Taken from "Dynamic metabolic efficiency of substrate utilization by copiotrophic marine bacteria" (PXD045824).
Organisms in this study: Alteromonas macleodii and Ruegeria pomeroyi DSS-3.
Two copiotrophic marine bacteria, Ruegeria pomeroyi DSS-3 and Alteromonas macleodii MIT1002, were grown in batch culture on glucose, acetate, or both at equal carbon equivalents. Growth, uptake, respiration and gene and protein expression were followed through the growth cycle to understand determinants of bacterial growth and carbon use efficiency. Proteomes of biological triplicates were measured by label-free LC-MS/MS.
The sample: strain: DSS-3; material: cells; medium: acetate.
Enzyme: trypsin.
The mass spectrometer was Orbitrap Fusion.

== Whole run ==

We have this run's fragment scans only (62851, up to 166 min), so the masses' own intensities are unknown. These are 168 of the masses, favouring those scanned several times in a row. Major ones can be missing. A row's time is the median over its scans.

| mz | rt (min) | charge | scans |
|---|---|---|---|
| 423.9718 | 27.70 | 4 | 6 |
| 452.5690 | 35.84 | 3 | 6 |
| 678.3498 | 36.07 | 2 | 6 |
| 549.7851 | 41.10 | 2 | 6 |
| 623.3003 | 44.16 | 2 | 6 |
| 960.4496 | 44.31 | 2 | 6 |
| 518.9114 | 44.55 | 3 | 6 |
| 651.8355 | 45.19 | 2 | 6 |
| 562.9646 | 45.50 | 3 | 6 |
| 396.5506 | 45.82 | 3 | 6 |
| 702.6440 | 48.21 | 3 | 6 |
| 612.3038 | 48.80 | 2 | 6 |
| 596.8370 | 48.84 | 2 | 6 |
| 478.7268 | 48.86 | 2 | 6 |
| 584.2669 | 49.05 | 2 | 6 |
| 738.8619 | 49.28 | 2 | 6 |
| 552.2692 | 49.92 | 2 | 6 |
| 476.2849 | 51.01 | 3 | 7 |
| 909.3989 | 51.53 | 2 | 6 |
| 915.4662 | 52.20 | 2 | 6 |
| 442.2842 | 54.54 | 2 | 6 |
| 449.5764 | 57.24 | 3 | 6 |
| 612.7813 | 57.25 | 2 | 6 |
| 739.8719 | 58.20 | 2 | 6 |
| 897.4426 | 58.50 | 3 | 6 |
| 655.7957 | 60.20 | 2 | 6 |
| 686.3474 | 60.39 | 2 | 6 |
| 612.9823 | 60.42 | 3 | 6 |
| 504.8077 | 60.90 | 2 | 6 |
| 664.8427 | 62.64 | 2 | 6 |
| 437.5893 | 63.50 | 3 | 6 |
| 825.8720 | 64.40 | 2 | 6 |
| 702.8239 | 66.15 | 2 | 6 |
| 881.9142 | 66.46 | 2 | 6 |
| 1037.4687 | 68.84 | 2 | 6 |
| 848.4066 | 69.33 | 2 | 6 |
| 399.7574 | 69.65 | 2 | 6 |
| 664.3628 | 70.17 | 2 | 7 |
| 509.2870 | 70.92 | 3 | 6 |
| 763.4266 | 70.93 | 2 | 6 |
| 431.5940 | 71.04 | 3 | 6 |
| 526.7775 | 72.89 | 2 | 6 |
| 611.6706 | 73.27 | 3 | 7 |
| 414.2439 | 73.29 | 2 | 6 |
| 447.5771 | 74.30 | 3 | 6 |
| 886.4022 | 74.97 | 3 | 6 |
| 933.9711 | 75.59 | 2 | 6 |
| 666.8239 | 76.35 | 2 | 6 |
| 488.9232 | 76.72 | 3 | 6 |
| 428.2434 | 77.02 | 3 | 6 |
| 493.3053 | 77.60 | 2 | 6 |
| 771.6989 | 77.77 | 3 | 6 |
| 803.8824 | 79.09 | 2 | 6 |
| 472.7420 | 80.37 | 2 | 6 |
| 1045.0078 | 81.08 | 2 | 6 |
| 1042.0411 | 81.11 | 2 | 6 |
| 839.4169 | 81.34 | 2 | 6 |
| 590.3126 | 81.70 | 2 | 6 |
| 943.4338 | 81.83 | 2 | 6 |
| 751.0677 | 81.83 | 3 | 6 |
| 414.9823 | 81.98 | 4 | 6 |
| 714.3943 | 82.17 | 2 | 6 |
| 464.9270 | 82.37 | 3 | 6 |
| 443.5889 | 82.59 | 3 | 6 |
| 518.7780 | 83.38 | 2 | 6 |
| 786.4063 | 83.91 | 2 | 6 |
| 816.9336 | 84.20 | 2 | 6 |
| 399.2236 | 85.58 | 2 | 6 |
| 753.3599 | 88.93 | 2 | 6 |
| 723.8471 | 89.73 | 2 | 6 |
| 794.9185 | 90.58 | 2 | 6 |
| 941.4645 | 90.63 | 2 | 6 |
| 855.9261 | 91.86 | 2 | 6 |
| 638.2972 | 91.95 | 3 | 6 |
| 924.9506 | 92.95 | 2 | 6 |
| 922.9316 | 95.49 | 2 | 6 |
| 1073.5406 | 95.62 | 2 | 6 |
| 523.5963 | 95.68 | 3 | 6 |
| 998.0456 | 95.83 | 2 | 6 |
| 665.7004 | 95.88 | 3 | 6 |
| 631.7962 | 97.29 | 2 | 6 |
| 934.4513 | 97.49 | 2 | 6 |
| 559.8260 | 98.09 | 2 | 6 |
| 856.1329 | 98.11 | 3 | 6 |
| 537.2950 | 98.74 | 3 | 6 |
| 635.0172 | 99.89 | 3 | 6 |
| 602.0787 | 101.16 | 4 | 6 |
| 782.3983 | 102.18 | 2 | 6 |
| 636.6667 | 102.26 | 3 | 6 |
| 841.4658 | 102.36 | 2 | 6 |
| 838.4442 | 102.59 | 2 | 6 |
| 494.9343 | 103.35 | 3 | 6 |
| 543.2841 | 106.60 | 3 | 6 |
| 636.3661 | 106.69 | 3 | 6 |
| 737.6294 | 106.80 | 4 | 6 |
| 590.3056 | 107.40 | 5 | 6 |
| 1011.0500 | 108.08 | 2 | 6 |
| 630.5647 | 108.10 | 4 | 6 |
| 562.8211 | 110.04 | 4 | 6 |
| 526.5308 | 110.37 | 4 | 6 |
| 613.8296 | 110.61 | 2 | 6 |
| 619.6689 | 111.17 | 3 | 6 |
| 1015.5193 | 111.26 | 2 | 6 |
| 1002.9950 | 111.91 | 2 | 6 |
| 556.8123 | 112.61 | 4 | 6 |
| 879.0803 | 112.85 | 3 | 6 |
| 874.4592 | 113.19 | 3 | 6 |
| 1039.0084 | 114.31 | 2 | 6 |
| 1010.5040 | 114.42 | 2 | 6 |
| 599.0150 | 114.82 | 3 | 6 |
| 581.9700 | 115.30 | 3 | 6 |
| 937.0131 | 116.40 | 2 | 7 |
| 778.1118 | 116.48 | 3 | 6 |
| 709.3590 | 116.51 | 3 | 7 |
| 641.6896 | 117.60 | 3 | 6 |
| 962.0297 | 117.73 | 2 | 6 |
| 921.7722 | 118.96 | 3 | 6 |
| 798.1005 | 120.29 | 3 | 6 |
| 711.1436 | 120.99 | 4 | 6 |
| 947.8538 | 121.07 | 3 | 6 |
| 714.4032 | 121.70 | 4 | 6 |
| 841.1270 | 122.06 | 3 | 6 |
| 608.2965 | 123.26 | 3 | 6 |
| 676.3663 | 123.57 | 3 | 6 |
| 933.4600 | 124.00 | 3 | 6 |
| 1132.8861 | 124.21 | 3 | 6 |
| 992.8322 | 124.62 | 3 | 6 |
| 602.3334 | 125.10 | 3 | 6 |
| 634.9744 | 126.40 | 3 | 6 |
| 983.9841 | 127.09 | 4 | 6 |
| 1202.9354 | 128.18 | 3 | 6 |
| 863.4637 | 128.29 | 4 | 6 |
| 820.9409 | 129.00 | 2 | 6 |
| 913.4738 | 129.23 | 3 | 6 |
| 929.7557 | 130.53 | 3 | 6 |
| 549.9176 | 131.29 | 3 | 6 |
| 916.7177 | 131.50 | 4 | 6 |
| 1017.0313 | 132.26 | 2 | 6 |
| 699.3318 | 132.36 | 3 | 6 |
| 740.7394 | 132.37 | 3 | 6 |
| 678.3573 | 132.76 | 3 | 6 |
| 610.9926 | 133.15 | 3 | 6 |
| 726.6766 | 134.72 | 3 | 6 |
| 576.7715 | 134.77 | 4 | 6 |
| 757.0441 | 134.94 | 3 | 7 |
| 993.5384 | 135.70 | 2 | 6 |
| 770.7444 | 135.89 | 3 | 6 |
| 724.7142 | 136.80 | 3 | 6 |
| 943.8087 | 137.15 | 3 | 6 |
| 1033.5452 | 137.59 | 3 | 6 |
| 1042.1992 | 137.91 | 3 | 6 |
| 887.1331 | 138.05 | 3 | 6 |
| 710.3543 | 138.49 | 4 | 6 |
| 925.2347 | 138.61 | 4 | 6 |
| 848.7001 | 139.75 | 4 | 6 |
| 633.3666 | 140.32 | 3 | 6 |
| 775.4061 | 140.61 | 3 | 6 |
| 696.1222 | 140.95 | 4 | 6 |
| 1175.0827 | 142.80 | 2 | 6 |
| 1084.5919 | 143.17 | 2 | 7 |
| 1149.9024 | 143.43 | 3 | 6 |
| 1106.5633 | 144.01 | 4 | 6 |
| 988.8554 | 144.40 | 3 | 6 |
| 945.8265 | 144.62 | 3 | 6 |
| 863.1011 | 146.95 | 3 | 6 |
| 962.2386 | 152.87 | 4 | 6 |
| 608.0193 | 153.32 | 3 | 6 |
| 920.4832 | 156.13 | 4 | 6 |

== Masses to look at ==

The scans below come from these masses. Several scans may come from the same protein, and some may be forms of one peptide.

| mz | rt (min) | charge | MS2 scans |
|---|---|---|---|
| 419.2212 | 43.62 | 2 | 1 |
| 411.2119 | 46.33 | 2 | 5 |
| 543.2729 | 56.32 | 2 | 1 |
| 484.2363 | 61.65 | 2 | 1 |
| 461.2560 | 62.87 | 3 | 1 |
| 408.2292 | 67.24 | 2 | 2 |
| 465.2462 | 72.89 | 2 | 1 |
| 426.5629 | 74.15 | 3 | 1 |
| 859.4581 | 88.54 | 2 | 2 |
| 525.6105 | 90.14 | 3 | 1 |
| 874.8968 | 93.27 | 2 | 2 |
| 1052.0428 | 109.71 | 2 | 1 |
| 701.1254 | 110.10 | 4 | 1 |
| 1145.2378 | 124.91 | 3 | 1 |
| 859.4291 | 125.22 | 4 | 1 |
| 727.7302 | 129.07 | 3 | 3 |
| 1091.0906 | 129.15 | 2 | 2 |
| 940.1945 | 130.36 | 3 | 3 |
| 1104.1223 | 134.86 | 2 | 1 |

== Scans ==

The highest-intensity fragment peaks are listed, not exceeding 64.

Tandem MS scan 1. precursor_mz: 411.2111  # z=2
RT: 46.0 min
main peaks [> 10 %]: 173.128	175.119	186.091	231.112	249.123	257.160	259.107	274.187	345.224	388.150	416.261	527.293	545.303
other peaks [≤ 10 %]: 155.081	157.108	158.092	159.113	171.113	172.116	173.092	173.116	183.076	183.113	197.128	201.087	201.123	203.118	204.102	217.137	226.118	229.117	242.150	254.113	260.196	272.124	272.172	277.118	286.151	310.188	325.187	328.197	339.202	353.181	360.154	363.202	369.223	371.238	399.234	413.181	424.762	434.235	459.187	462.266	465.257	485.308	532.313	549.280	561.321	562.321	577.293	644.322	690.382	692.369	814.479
Suggested sequence: EFEAAVR
Conf.: almost certain
Protein: Hydrolase, alpha/beta fold family (SPO2943, Q5LPA5)
Assigned peaks: 157.108 [y1-H2O], 158.092 [y1-NH3], 171.113 [int AV], 173.092 [int EA-CO], 175.119 [y1], 183.076 [int EA-H2O], 201.087 [int EA], 242.150 [int AAV], 249.123 [a2], 254.113 [int EAA-H2O], 257.160 [y2-NH3], 259.107 [b2-H2O], 272.124 [int EAA], 274.187 [y2], 277.118 [b2], 328.197 [y3-NH3], 345.224 [y3], 388.150 [b3-H2O], 399.234 [y4-NH3], 416.261 [y4], 459.187 [b4-H2O], 527.293 [y5-H2O], 545.303 [y5], 692.369 [y6]

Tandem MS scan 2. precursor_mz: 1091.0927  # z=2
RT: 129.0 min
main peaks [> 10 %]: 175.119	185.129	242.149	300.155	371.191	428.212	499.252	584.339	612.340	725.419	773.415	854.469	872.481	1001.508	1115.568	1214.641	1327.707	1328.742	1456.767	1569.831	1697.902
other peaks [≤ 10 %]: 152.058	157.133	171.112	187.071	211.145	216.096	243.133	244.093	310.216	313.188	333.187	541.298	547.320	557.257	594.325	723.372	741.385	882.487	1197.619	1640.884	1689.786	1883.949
Suggested sequence: LALGEGAIEIVNEVPETLSAR
Conf.: almost certain
Protein: histidine kinase (SPO0541, Q5LW02)
Assigned peaks: 157.133 [a2], 171.112 [int LG], 175.119 [y1], 185.129 [b2], 187.071 [int GE], 216.096 [int NE-CO], 242.149 [int ALG], 243.133 [int IE], 244.093 [int NE], 300.155 [int LGE], 333.187 [y3], 371.191 [int ALGE], 541.298 [b6], 547.320 [y5], 584.339 [a7], 594.325 [b7-H2O], 612.340 [b7], 725.419 [b8], 773.415 [y7], 854.469 [b9], 872.481 [y8], 1115.568 [y10], 1197.619 [y11-NH3], 1214.641 [y11], 1327.707 [y12], 1456.767 [y13], 1569.831 [y14], 1640.884 [y15], 1697.902 [y16], 1883.949 [y18]

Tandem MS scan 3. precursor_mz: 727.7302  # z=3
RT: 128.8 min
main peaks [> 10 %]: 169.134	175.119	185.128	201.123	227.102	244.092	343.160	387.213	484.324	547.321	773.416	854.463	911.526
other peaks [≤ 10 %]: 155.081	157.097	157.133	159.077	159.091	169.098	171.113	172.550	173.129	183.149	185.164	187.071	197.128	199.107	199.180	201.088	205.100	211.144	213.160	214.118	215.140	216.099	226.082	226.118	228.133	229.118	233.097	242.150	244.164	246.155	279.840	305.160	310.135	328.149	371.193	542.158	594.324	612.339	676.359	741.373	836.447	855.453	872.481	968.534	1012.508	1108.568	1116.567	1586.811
Same neutral mass as scan 2, at another charge and at about the same time. The peaks in common include scan 2's b2, b7, b9, y1, y5, y7 and y8.
Suggested sequence: LALGEGAIEIVNEVPETLSAR
Conf.: highly likely
Protein: histidine kinase (SPO0541, Q5LW02)
Assigned peaks: 157.133 [a2], 159.077 [int SA], 169.134 [int VP-CO], 171.113 [int LG], 173.129 [int LS-CO], 175.119 [y1], 185.128 [b2], 185.164 [int IV-CO], 187.071 [int GE], 197.128 [int VP], 199.107 [int PE-CO], 201.123 [int LS], 213.160 [int IV], 214.118 [int VN], 215.140 [int TL], 216.099 [int NE-CO], 226.082 [int NE-H2O], 227.102 [int PE], 229.118 [int EV], 242.150 [int ALG], 244.092 [int NE], 246.155 [y2], 328.149 [int PET], 343.160 [int VNE], 371.193 [int ALGE], 387.213 [y7²⁺], 547.321 [y5], 594.324 [b7-H2O], 612.339 [b7], 676.359 [y6], 773.416 [y7], 836.447 [b9-H2O], 854.463 [b9], 855.453 [y8-NH3], 872.481 [y8]

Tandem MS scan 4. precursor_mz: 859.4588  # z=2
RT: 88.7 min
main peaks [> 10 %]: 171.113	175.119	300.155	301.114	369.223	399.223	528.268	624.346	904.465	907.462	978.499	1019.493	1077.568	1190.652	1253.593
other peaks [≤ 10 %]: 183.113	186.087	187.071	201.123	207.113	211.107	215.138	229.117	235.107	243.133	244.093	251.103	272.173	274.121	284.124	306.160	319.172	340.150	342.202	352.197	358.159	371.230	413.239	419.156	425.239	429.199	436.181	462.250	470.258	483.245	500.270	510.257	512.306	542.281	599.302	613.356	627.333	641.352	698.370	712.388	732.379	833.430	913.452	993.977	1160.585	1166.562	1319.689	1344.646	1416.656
Suggested sequence: GLEVEIVAPADPSAPPR
Conf.: almost certain
Protein: ABC transporter, periplasmic substrate-binding protein (SPO0050, Q5LWK7)
Assigned peaks: 171.113 [b2], 175.119 [y1], 187.071 [int AD], 201.123 [int EV-CO], 211.107 [int EV-H2O], 215.138 [int LE-CO], 229.117 [int EV], 243.133 [int LE], 272.173 [y2], 284.124 [int PAD], 300.155 [b3], 340.150 [int EVE-H2O], 342.202 [int LEV], 352.197 [y3-NH3], 358.159 [int EVE], 369.223 [y3], 371.230 [a4], 399.223 [b4], 413.239 [int EIVA], 500.270 [a5], 510.257 [b5-H2O], 528.268 [b5], 613.356 [a6], 624.346 [y6], 641.352 [b6], 907.462 [y9], 978.499 [y10], 1077.568 [y11], 1190.652 [y12], 1319.689 [y13]

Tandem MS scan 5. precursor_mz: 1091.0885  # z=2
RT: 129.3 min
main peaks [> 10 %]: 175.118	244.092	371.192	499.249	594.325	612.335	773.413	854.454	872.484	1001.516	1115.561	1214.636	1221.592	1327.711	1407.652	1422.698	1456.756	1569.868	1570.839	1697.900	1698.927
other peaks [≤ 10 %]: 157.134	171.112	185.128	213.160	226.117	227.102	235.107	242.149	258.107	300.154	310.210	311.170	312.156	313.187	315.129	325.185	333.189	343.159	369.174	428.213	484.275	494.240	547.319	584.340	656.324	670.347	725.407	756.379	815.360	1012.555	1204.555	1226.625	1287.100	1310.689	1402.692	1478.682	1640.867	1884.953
The same neutral mass as scan 3, in a different charge state. Recurring here: scan 3's b2, b7, b9, y1, y5, y7 and y8.
Suggested sequence: LALGEGAIEIVNEVPETLSAR
Conf.: almost certain
Protein: histidine kinase (SPO0541, Q5LW02)
Assigned peaks: 157.134 [a2], 171.112 [int LG], 175.118 [y1], 185.128 [b2], 213.160 [int IV], 227.102 [int PE], 242.149 [int ALG], 244.092 [int NE], 258.107 [int EGA], 300.154 [int LGE], 315.129 [int GEGA], 333.189 [y3], 343.159 [int VNE], 371.192 [int ALGE], 484.275 [b5], 547.319 [y5], 584.340 [a7], 594.325 [b7-H2O], 612.335 [b7], 725.407 [b8], 756.379 [y7-NH3], 773.413 [y7], 854.454 [b9], 872.484 [y8], 1001.516 [y9], 1115.561 [y10], 1214.636 [y11], 1310.689 [y12-NH3], 1327.711 [y12], 1456.756 [y13], 1569.868 [y14], 1640.867 [y15], 1697.900 [y16]

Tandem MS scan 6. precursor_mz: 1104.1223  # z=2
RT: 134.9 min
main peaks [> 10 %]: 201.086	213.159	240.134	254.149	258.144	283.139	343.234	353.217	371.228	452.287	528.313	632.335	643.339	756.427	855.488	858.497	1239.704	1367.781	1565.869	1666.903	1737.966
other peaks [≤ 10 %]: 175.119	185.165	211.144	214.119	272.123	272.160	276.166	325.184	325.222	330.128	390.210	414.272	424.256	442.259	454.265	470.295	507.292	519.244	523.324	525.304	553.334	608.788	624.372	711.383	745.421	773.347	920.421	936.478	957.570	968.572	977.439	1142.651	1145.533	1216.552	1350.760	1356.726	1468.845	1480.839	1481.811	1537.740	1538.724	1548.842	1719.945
Suggested sequence: VGTLVATPLNC[Carbamidomethyl]LLVLDNGPIK
Conf.: almost certain
Protein: ABC transporter, periplasmic substrate-binding protein (SPO0050, Q5LWK7)
Assigned peaks: 185.165 [int LV-CO], 211.144 [int PL], 213.159 [int LV], 240.134 [b3-H2O], 254.149 [int GTL-H2O], 258.144 [b3], 272.160 [int GTL], 325.184 [int PLN], 343.234 [a4], 353.217 [b4-H2O], 371.228 [b4], 414.272 [y4], 452.287 [b5-H2O], 470.295 [b5], 523.324 [b6-H2O], 528.313 [y5], 624.372 [b7-H2O], 643.339 [y6], 711.383 [int PLNC[Carbamidomethyl]LL], 756.427 [y7], 855.488 [y8], 968.572 [y9], 1468.845 [y13], 1548.842 [y14-NH3], 1565.869 [y14], 1666.903 [y15], 1719.945 [y16-H2O], 1737.966 [y16]

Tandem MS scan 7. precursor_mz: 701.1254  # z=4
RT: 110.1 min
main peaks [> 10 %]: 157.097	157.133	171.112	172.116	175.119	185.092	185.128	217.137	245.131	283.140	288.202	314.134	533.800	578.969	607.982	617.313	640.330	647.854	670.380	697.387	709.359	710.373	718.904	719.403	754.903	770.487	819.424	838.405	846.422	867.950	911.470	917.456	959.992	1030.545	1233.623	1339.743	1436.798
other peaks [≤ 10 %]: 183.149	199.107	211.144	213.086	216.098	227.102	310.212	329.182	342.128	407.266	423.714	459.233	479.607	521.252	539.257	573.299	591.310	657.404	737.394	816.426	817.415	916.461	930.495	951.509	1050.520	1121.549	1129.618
Suggested sequence: MLNTILHGTPTDAPPLVIAHGLYGSGR
Conf.: highly likely
Protein: Hydrolase, alpha/beta fold family (SPO2943, Q5LPA5)
Assigned peaks: 175.119 [y1], 217.137 [a2], 245.131 [b2], 310.212 [int PLV], 314.134 [int PTD], 329.182 [int LNT], 407.266 [int PPLV], 423.714 [y8²⁺], 459.233 [y9²⁺], 479.607 [y14³⁺], 521.252 [y5-H2O], 539.257 [y5], 573.299 [b5], 670.380 [y13²⁺], 709.359 [y7], 718.904 [y14²⁺], 719.403 [y14²⁺ isotope], 846.422 [y8], 917.456 [y9], 1030.545 [y10], 1129.618 [y11], 1339.743 [y13], 1436.798 [y14]

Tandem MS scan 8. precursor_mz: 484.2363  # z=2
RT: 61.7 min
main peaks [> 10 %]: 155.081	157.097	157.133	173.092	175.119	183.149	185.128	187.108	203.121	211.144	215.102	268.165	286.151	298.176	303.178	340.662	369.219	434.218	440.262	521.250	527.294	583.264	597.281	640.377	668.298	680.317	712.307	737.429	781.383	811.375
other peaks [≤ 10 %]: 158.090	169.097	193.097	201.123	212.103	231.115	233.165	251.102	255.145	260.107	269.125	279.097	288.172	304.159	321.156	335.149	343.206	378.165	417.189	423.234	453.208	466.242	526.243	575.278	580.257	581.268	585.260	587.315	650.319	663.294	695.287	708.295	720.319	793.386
Suggested sequence: GVVDYMQR
Conf.: almost certain
Protein: histidine kinase (SPO0541, Q5LW02)
Assigned peaks: 157.097 [b2], 158.090 [y1-NH3], 175.119 [y1], 286.151 [y2-NH3], 303.178 [y2], 378.165 [int VDY], 417.189 [y3-NH3], 434.218 [y3], 580.257 [y4-NH3], 597.281 [y4], 695.287 [y5-NH3], 712.307 [y5], 811.375 [y6]
Likely interfering peptide: MVPLSPPAR, 2+, precursor 484.27. Ions: 231.115 [b2], 343.206 [y3], 440.262 [y4], 527.294 [y5], 640.377 [y6], 737.429 [y7]

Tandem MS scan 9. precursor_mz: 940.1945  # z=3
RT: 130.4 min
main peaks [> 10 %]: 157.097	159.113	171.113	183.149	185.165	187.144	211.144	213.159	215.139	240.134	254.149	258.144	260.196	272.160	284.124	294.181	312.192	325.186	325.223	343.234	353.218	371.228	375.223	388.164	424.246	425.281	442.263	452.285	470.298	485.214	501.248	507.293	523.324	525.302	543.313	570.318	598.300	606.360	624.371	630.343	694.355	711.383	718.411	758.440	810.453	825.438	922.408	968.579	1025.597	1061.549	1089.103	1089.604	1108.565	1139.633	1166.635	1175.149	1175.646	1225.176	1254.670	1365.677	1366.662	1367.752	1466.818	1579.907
Against scan 6, this peptide measures about 611.33 Da heavier. Recurring here: that scan's b3, b4 and b5. Moved by the same mass: scan 6's y4 to 1025.597 (y10 here), y5 to 1139.633 (y11 here), y6 to 1254.670 (y12 here), y7 to 1367.752 (y13 here), y8 to 1466.818 (y14 here).
Suggested sequence: VGTLVATPLNC[Carbamidomethyl]LLVLDNGPIKSPADLK
Conf.: almost certain
Protein: ABC transporter, periplasmic substrate-binding protein (SPO0050, Q5LWK7)
Assigned peaks: 157.097 [b2], 171.113 [int VA], 183.149 [int PL-CO], 185.165 [int LV-CO], 187.144 [int TL-CO], 211.144 [int PL], 213.159 [int LV], 215.139 [int TL], 240.134 [b3-H2O], 258.144 [b3], 260.196 [y2], 272.160 [y5²⁺], 284.124 [int PAD], 294.181 [int TPL-H2O], 312.192 [int TPL], 325.186 [int PLN], 343.234 [a4], 353.218 [b4-H2O], 371.228 [b4], 375.223 [y3], 388.164 [int LNC[Carbamidomethyl]], 452.285 [b5-H2O], 470.298 [b5], 485.214 [int PLNC[Carbamidomethyl]], 501.248 [int LNC[Carbamidomethyl]L], 523.324 [b6-H2O], 525.302 [y5-H2O], 543.313 [y5], 570.318 [y11²⁺], 598.300 [int PLNC[Carbamidomethyl]L], 624.371 [b7-H2O], 630.343 [y6], 711.383 [int PLNC[Carbamidomethyl]LL], 758.440 [y7], 968.579 [y9], 1025.597 [y10], 1089.103 [y20²⁺], 1089.604 [y20²⁺ isotope], 1139.633 [y11], 1166.635 [y22-NH3²⁺], 1175.149 [y22²⁺], 1175.646 [y22²⁺ isotope], 1254.670 [y12], 1367.752 [y13], 1466.818 [y14], 1579.907 [y15]

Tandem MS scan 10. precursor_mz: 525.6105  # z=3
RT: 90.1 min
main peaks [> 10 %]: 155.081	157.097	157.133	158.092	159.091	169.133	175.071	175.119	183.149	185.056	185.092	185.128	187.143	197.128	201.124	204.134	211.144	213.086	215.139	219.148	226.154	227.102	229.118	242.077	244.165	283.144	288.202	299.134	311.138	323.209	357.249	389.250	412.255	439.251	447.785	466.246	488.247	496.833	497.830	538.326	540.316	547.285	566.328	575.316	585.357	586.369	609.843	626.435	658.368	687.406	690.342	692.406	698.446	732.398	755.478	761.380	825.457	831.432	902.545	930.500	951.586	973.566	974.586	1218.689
Suggested sequence: DSGPSGTAFEIRLPK
Conf.: almost certain
Protein: histidine kinase (SPO0541, Q5LW02)
Assigned peaks: 175.071 [a2], 185.056 [b2-H2O], 226.154 [y2-H2O], 242.077 [b3-H2O], 244.165 [y2], 299.134 [int GPSG], 357.249 [y3], 439.251 [y12³⁺], 566.328 [y10²⁺], 609.843 [y11²⁺], 626.435 [y5], 658.368 [y12²⁺], 755.478 [y6], 902.545 [y7], 1218.689 [y11]
Likely interfering peptide: VEADLDGLADADTIR, 3+, precursor 525.26. Ions: 175.119 [y1], 229.118 [b2], 288.202 [y2], 389.250 [y3], 575.316 [y5], 690.342 [y6], 761.380 [y7]

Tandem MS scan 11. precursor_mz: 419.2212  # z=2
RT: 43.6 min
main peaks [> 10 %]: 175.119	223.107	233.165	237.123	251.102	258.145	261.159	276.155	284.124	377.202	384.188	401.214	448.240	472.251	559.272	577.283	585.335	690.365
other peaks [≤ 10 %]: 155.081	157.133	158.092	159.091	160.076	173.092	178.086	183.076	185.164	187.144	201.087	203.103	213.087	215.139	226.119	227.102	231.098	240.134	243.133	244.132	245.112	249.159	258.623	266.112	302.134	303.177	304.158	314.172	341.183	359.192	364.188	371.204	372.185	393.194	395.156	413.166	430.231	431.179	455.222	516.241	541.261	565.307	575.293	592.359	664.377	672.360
Suggested sequence: FLEATEK
Conf.: almost certain
Protein: ABC transporter, periplasmic substrate-binding protein (SPO0050, Q5LWK7)
Assigned peaks: 155.081 [int AT-H2O], 173.092 [int AT], 183.076 [int EA-H2O], 201.087 [int EA], 203.103 [int TE-CO], 213.087 [int TE-H2O], 215.139 [int LE-CO], 231.098 [int TE], 233.165 [a2], 243.133 [int LE], 258.145 [y2-H2O], 261.159 [b2], 276.155 [y2], 284.124 [int EAT-H2O], 302.134 [int EAT], 314.172 [int LEA], 359.192 [y3-H2O], 377.202 [y3], 430.231 [y4-H2O], 431.179 [int EATE], 448.240 [y4], 559.272 [y5-H2O], 577.283 [y5], 672.360 [y6-H2O], 690.365 [y6]

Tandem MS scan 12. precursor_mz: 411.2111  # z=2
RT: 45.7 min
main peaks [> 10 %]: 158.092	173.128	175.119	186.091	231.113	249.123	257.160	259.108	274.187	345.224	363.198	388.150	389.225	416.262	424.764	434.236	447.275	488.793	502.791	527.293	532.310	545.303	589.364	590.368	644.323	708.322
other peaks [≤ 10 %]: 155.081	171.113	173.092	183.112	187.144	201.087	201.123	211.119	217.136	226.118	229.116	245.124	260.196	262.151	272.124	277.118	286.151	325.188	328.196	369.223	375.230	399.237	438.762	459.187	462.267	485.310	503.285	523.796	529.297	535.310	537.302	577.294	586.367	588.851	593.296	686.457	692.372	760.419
The same precursor as scan 1 and at about the same time. The peaks in common include that scan's b2, y1, y2, y3, y4, y5 and y6.
Suggested sequence: EFEAAVR
Conf.: almost certain
Protein: Hydrolase, alpha/beta fold family (SPO2943, Q5LPA5)
Assigned peaks: 158.092 [y1-NH3], 171.113 [int AV], 173.092 [int EA-CO], 175.119 [y1], 201.087 [int EA], 249.123 [a2], 257.160 [y2-NH3], 259.108 [b2-H2O], 272.124 [int EAA], 274.187 [y2], 277.118 [b2], 328.196 [y3-NH3], 345.224 [y3], 388.150 [b3-H2O], 399.237 [y4-NH3], 416.262 [y4], 459.187 [b4-H2O], 527.293 [y5-H2O], 545.303 [y5], 692.372 [y6]

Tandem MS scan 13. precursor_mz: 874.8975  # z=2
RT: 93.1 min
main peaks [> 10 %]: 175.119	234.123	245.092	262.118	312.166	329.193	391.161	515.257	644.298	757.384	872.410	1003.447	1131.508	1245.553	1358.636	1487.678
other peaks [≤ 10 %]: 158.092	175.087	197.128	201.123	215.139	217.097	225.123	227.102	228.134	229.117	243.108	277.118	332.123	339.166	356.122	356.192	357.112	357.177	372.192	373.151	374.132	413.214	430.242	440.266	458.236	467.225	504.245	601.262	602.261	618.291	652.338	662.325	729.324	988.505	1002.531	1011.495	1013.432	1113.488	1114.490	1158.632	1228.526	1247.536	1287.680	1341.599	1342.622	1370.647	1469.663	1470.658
Suggested sequence: NFELNQMDIEGEPGR
Conf.: almost certain
Protein: ABC transporter, periplasmic substrate-binding protein (SPO0050, Q5LWK7)
Assigned peaks: 158.092 [y1-NH3], 175.119 [y1], 201.123 [int DI-CO], 227.102 [int EP], 228.134 [int LN], 229.117 [int DI], 234.123 [a2], 243.108 [int NQ], 245.092 [b2-NH3], 262.118 [b2], 277.118 [int FE], 312.166 [y3-NH3], 329.193 [y3], 339.166 [int ELN-H2O], 356.192 [int LNQ], 357.177 [int ELN], 373.151 [b3-H2O], 374.132 [b3-NH3], 391.161 [b3], 458.236 [y4], 504.245 [b4], 515.257 [y5], 601.262 [b5-NH3], 618.291 [b5], 644.298 [y6], 729.324 [b6-NH3], 757.384 [y7], 872.410 [y8], 1003.447 [y9], 1114.490 [y10-NH3], 1131.508 [y10], 1228.526 [y11-NH3], 1245.553 [y11], 1341.599 [y12-NH3], 1358.636 [y12], 1469.663 [y13-H2O], 1470.658 [y13-NH3], 1487.678 [y13]

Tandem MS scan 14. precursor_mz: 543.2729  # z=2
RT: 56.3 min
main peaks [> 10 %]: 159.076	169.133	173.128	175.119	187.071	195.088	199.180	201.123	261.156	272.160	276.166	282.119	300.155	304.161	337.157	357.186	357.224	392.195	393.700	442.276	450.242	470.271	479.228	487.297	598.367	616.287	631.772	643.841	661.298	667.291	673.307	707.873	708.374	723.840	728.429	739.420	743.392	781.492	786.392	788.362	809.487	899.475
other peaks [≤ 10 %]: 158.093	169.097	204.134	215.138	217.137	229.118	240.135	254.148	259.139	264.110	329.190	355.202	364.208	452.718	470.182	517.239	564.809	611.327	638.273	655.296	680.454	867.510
Suggested sequence: ADLLGHSMGGK
Conf.: almost certain
Protein: Hydrolase, alpha/beta fold family (SPO2943, Q5LPA5)
Assigned peaks: 159.076 [a2], 187.071 [b2], 204.134 [y2], 261.156 [y3], 264.110 [int GHS-H2O], 272.160 [a3], 282.119 [int GHS], 300.155 [b3], 304.161 [b6²⁺], 337.157 [y7²⁺], 392.195 [y4], 393.700 [y8²⁺], 450.242 [y9²⁺], 479.228 [y5], 616.287 [y6], 655.296 [y7-H2O], 673.307 [y7], 786.392 [y8], 899.475 [y9]

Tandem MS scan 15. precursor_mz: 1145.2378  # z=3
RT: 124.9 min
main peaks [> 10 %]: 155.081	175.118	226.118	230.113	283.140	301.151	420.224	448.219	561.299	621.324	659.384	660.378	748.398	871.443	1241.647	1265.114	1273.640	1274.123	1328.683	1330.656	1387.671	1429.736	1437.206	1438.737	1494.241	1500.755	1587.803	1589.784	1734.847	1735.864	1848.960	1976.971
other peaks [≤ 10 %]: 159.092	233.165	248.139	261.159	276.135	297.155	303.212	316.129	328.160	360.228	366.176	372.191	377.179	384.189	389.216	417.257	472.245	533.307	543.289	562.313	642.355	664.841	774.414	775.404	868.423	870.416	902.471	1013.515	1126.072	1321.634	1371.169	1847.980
Suggested sequence: ATQFIVNNPQASWEIFSATSPELQDELNKR
Conf.: almost certain
Protein: ABC transporter, periplasmic substrate-binding protein (SPO0050, Q5LWK7)
Assigned peaks: 155.081 [b2-H2O], 159.092 [immonium W], 175.118 [y1], 226.118 [int PQ], 230.113 [int TQ], 233.165 [int FI-CO], 248.139 [int QF-CO], 261.159 [int FI], 276.135 [int QF], 283.140 [b3-H2O], 297.155 [int PQA], 301.151 [b3], 303.212 [y2], 316.129 [int WE], 328.160 [int VNN], 360.228 [int FIV], 377.179 [int TQF], 384.189 [int PQAS], 389.216 [int QFI], 417.257 [y3], 420.224 [a4], 448.219 [b4], 533.307 [a5], 543.289 [b5-H2O], 561.299 [b5], 621.324 [y10²⁺], 642.355 [b6-H2O], 659.384 [y5], 660.378 [b6], 664.841 [y11²⁺], 774.414 [b7], 871.443 [b8-NH3], 902.471 [y7], 1241.647 [y10], 1265.114 [y22-NH3²⁺], 1273.640 [y22²⁺], 1321.634 [y23-H2O²⁺], 1328.683 [y11], 1330.656 [y23²⁺], 1387.671 [y24²⁺], 1429.736 [y12], 1437.206 [y25²⁺], 1500.755 [y13], 1587.803 [y14], 1734.847 [y15], 1735.864 [y15 isotope], 1847.980 [y16], 1976.971 [y17]

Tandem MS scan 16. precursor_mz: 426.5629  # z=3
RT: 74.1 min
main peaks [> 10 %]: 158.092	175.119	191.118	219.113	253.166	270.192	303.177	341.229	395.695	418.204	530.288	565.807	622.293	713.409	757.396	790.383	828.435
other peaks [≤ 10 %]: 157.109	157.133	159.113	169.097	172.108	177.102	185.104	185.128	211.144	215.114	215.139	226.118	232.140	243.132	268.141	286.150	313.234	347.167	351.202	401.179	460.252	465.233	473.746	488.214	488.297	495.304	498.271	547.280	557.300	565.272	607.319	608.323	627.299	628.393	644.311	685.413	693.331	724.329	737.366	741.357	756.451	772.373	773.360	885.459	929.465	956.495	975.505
Suggested sequence: FALRPAGFDAGR
Conf.: almost certain
Protein: ABC transporter, periplasmic substrate-binding protein (SPO0050, Q5LWK7)
Assigned peaks: 157.109 [y1-H2O], 157.133 [int AL-CO], 158.092 [y1-NH3], 169.097 [int PA], 175.119 [y1], 185.128 [int AL], 191.118 [a2], 215.114 [y2-NH3], 219.113 [b2], 226.118 [int PAG], 232.140 [y2], 270.192 [int LR], 286.150 [y3-NH3], 303.177 [y3], 341.229 [int ALR], 347.167 [y7²⁺], 395.695 [y8²⁺], 401.179 [y4-NH3], 418.204 [y4], 465.233 [y9-NH3²⁺], 473.746 [y9²⁺], 488.214 [int PAGFD], 488.297 [b4], 530.288 [y10²⁺], 565.272 [y5], 565.807 [y11²⁺], 622.293 [y6], 685.413 [a7], 693.331 [y7], 713.409 [b7], 772.373 [y8-H2O], 773.360 [y8-NH3], 790.383 [y8], 929.465 [y9-NH3], 975.505 [b9]

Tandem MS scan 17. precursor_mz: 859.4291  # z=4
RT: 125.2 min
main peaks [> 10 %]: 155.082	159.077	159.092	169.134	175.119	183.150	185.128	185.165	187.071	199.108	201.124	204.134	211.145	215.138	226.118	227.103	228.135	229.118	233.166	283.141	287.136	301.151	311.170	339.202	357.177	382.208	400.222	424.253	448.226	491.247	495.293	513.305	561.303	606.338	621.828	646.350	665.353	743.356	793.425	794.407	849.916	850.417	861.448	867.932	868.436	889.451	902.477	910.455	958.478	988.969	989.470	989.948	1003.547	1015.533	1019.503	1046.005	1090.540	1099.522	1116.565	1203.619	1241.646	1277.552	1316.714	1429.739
Suggested sequence: ATQFIVNN[Deamidated]PQASWEIFSATSPELQDELNKR
Conf.: less likely
Runners-up: ATQFIVN[Deamidated]NPQASWEIFSATSPELQDELNKR (less likely); ATQFIVNNPQASWEIFSATSPELQDELNKR selected as M+1 (less likely)
The extra dalton could be deamidation or an isotope peak.
Protein: ABC transporter, periplasmic substrate-binding protein (SPO0050, Q5LWK7)
Assigned peaks, assuming the first: 155.082 [b2-H2O], 159.092 [immonium W], 175.119 [y1], 283.141 [b3-H2O], 287.136 [int QAS], 301.151 [b3], 357.177 [int LQD], 382.208 [y9³⁺], 448.226 [b4], 513.305 [y4-NH3], 561.303 [b5], 794.407 [y14²⁺], 861.448 [a8], 867.932 [y15²⁺], 868.436 [y15²⁺ isotope], 889.451 [b8], 902.477 [y7], 1015.533 [y8], 1116.565 [y19-H2O²⁺], 1241.646 [y10], 1429.739 [y12]

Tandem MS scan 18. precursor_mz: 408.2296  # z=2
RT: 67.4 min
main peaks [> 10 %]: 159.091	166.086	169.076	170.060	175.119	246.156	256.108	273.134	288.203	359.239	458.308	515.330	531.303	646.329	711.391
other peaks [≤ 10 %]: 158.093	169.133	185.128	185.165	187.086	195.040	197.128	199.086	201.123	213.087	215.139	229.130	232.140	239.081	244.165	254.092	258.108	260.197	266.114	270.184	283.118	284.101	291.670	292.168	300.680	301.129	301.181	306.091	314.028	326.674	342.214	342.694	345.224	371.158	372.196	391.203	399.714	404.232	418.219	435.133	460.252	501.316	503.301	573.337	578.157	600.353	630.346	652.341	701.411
Suggested sequence: NWGVIAR
Conf.: almost certain
Protein: Hydrolase, alpha/beta fold family (SPO2943, Q5LPA5)
Assigned peaks: 158.093 [y1-NH3], 159.091 [immonium W], 175.119 [y1], 185.128 [int IA], 229.130 [y2-NH3], 246.156 [y2], 273.134 [a2], 283.118 [b2-H2O], 284.101 [b2-NH3], 301.129 [b2], 342.214 [y3-NH3], 342.694 [y6-NH3²⁺], 359.239 [y3], 399.714 [p-NH3²⁺], 458.308 [y4], 515.330 [y5], 701.411 [y6]

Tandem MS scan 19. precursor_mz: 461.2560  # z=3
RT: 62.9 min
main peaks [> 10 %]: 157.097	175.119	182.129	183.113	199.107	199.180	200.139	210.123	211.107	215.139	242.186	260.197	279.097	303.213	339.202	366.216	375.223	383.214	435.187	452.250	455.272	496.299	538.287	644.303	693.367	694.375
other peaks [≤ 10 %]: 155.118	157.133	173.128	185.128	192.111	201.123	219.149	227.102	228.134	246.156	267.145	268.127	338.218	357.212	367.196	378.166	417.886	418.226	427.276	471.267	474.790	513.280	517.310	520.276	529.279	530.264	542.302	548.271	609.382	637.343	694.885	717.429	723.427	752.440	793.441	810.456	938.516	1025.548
Suggested sequence: unidentified
Several fragments fit a peptide of similar m/z: MPESGASNLLHAR, 3+, precursor 461.57. Ions: 175.119 [y1], 246.156 [y2], 383.214 [y3], 496.299 [y4], 609.382 [y5], 723.427 [y6], 810.456 [y7], 938.516 [y9], 1025.548 [y10]

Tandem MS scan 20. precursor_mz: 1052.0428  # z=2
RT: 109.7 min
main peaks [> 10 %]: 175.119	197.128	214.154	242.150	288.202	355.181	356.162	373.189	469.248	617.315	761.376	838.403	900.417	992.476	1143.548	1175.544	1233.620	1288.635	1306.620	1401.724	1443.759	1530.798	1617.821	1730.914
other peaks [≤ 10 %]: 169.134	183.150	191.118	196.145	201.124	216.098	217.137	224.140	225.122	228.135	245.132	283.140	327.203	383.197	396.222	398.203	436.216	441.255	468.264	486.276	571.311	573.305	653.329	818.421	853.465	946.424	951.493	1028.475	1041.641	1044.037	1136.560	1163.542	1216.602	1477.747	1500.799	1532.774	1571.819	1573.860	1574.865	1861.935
Suggested sequence: QLMLSSPIPGQIGQSYDLR
Conf.: almost certain
Protein: histidine kinase (SPO0541, Q5LW02)
Assigned peaks: 175.119 [y1], 201.124 [int LS], 214.154 [a2], 216.098 [int QS], 217.137 [int LM-CO], 224.140 [b2-H2O], 225.122 [b2-NH3], 242.150 [b2], 245.132 [int LM], 283.140 [int PGQ], 288.202 [y2], 355.181 [b3-H2O], 356.162 [b3-NH3], 373.189 [b3], 396.222 [int IPGQ], 468.264 [b4-H2O], 469.248 [b4-NH3], 486.276 [b4], 573.305 [b5], 617.315 [y11²⁺], 653.329 [y5], 838.403 [y7], 951.493 [y8], 1136.560 [y10], 1216.602 [y11-NH3], 1233.620 [y11], 1443.759 [y13], 1530.798 [y14], 1617.821 [y15], 1730.914 [y16], 1861.935 [y17]

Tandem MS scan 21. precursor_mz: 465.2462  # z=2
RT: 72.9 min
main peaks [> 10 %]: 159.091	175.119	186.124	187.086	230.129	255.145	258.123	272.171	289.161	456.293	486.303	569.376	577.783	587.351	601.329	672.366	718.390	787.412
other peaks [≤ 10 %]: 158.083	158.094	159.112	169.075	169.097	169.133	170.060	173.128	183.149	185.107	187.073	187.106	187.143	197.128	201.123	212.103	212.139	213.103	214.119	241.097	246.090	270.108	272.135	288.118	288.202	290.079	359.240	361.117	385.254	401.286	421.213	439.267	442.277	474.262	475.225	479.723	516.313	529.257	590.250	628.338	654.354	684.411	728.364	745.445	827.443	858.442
Suggested sequence: AWADTLPR
Conf.: almost certain
Protein: ABC transporter, periplasmic substrate-binding protein (SPO0050, Q5LWK7)
Assigned peaks: 158.094 [y1-NH3], 159.091 [immonium W], 175.119 [y1], 187.073 [int AD], 230.129 [a2], 255.145 [y2-NH3], 258.123 [b2], 270.108 [int ADT-H2O], 272.171 [y2], 288.118 [int ADT], 385.254 [y3], 421.213 [y7-NH3²⁺], 486.303 [y4], 601.329 [y5], 654.354 [y6-H2O], 672.366 [y6], 858.442 [y7]

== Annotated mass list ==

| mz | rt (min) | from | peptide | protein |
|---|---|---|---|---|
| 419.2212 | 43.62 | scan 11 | FLEATEK | ABC transporter, periplasmic substrate-binding protein (Q5LWK7) |
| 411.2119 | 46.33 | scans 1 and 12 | EFEAAVR | Hydrolase, alpha/beta fold family (Q5LPA5) |
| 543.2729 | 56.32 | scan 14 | ADLLGHSMGGK | Hydrolase, alpha/beta fold family (Q5LPA5) |
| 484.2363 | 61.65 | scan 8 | GVVDYMQR | histidine kinase (Q5LW02) |
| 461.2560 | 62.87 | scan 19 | unlabelled | - |
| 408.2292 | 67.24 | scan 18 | NWGVIAR | Hydrolase, alpha/beta fold family (Q5LPA5) |
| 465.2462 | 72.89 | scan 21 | AWADTLPR | ABC transporter, periplasmic substrate-binding protein (Q5LWK7) |
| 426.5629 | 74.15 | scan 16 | FALRPAGFDAGR | ABC transporter, periplasmic substrate-binding protein (Q5LWK7) |
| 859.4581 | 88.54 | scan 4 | GLEVEIVAPADPSAPPR | ABC transporter, periplasmic substrate-binding protein (Q5LWK7) |
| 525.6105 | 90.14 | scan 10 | DSGPSGTAFEIRLPK | histidine kinase (Q5LW02) |
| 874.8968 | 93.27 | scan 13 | NFELNQMDIEGEPGR | ABC transporter, periplasmic substrate-binding protein (Q5LWK7) |
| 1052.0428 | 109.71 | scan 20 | QLMLSSPIPGQIGQSYDLR | histidine kinase (Q5LW02) |
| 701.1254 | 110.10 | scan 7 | MLNTILHGTPTDAPPLVIAHGLYGSGR | Hydrolase, alpha/beta fold family (Q5LPA5) |
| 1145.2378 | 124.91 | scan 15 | ATQFIVNNPQASWEIFSATSPELQDELNKR | ABC transporter, periplasmic substrate-binding protein (Q5LWK7) |
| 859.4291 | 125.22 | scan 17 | ATQFIVNN[Deamidated]PQASWEIFSATSPELQDELNKR (uncertain) | ABC transporter, periplasmic substrate-binding protein (Q5LWK7) |
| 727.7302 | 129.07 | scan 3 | LALGEGAIEIVNEVPETLSAR | histidine kinase (Q5LW02) |
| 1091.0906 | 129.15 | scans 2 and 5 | LALGEGAIEIVNEVPETLSAR | histidine kinase (Q5LW02) |
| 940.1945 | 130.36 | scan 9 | VGTLVATPLNC[Carbamidomethyl]LLVLDNGPIKSPADLK | ABC transporter, periplasmic substrate-binding protein (Q5LWK7) |
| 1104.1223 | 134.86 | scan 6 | VGTLVATPLNC[Carbamidomethyl]LLVLDNGPIK | ABC transporter, periplasmic substrate-binding protein (Q5LWK7) |

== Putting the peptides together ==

- Scans 1, 7, 12, 14 and 18: 4 peptides of Hydrolase, alpha/beta fold family (SPO2943, Q5LPA5). These scans cover residues 1-34, 79-89 and 241-247 of its 252 residues.
- Scans 2, 3, 5, 8, 10 and 20: 4 peptides of histidine kinase (SPO0541, Q5LW02). These scans cover residues 83-101, 187-194, 327-347 and 442-456 of its 461 residues.
- Scans 4, 6, 9, 11, 13, 15, 16, 17 and 21: 8 peptides of ABC transporter, periplasmic substrate-binding protein (SPO0050, Q5LWK7). These scans cover residues 85-101, 131-157, 214-228 and 260-316 of its 346 residues.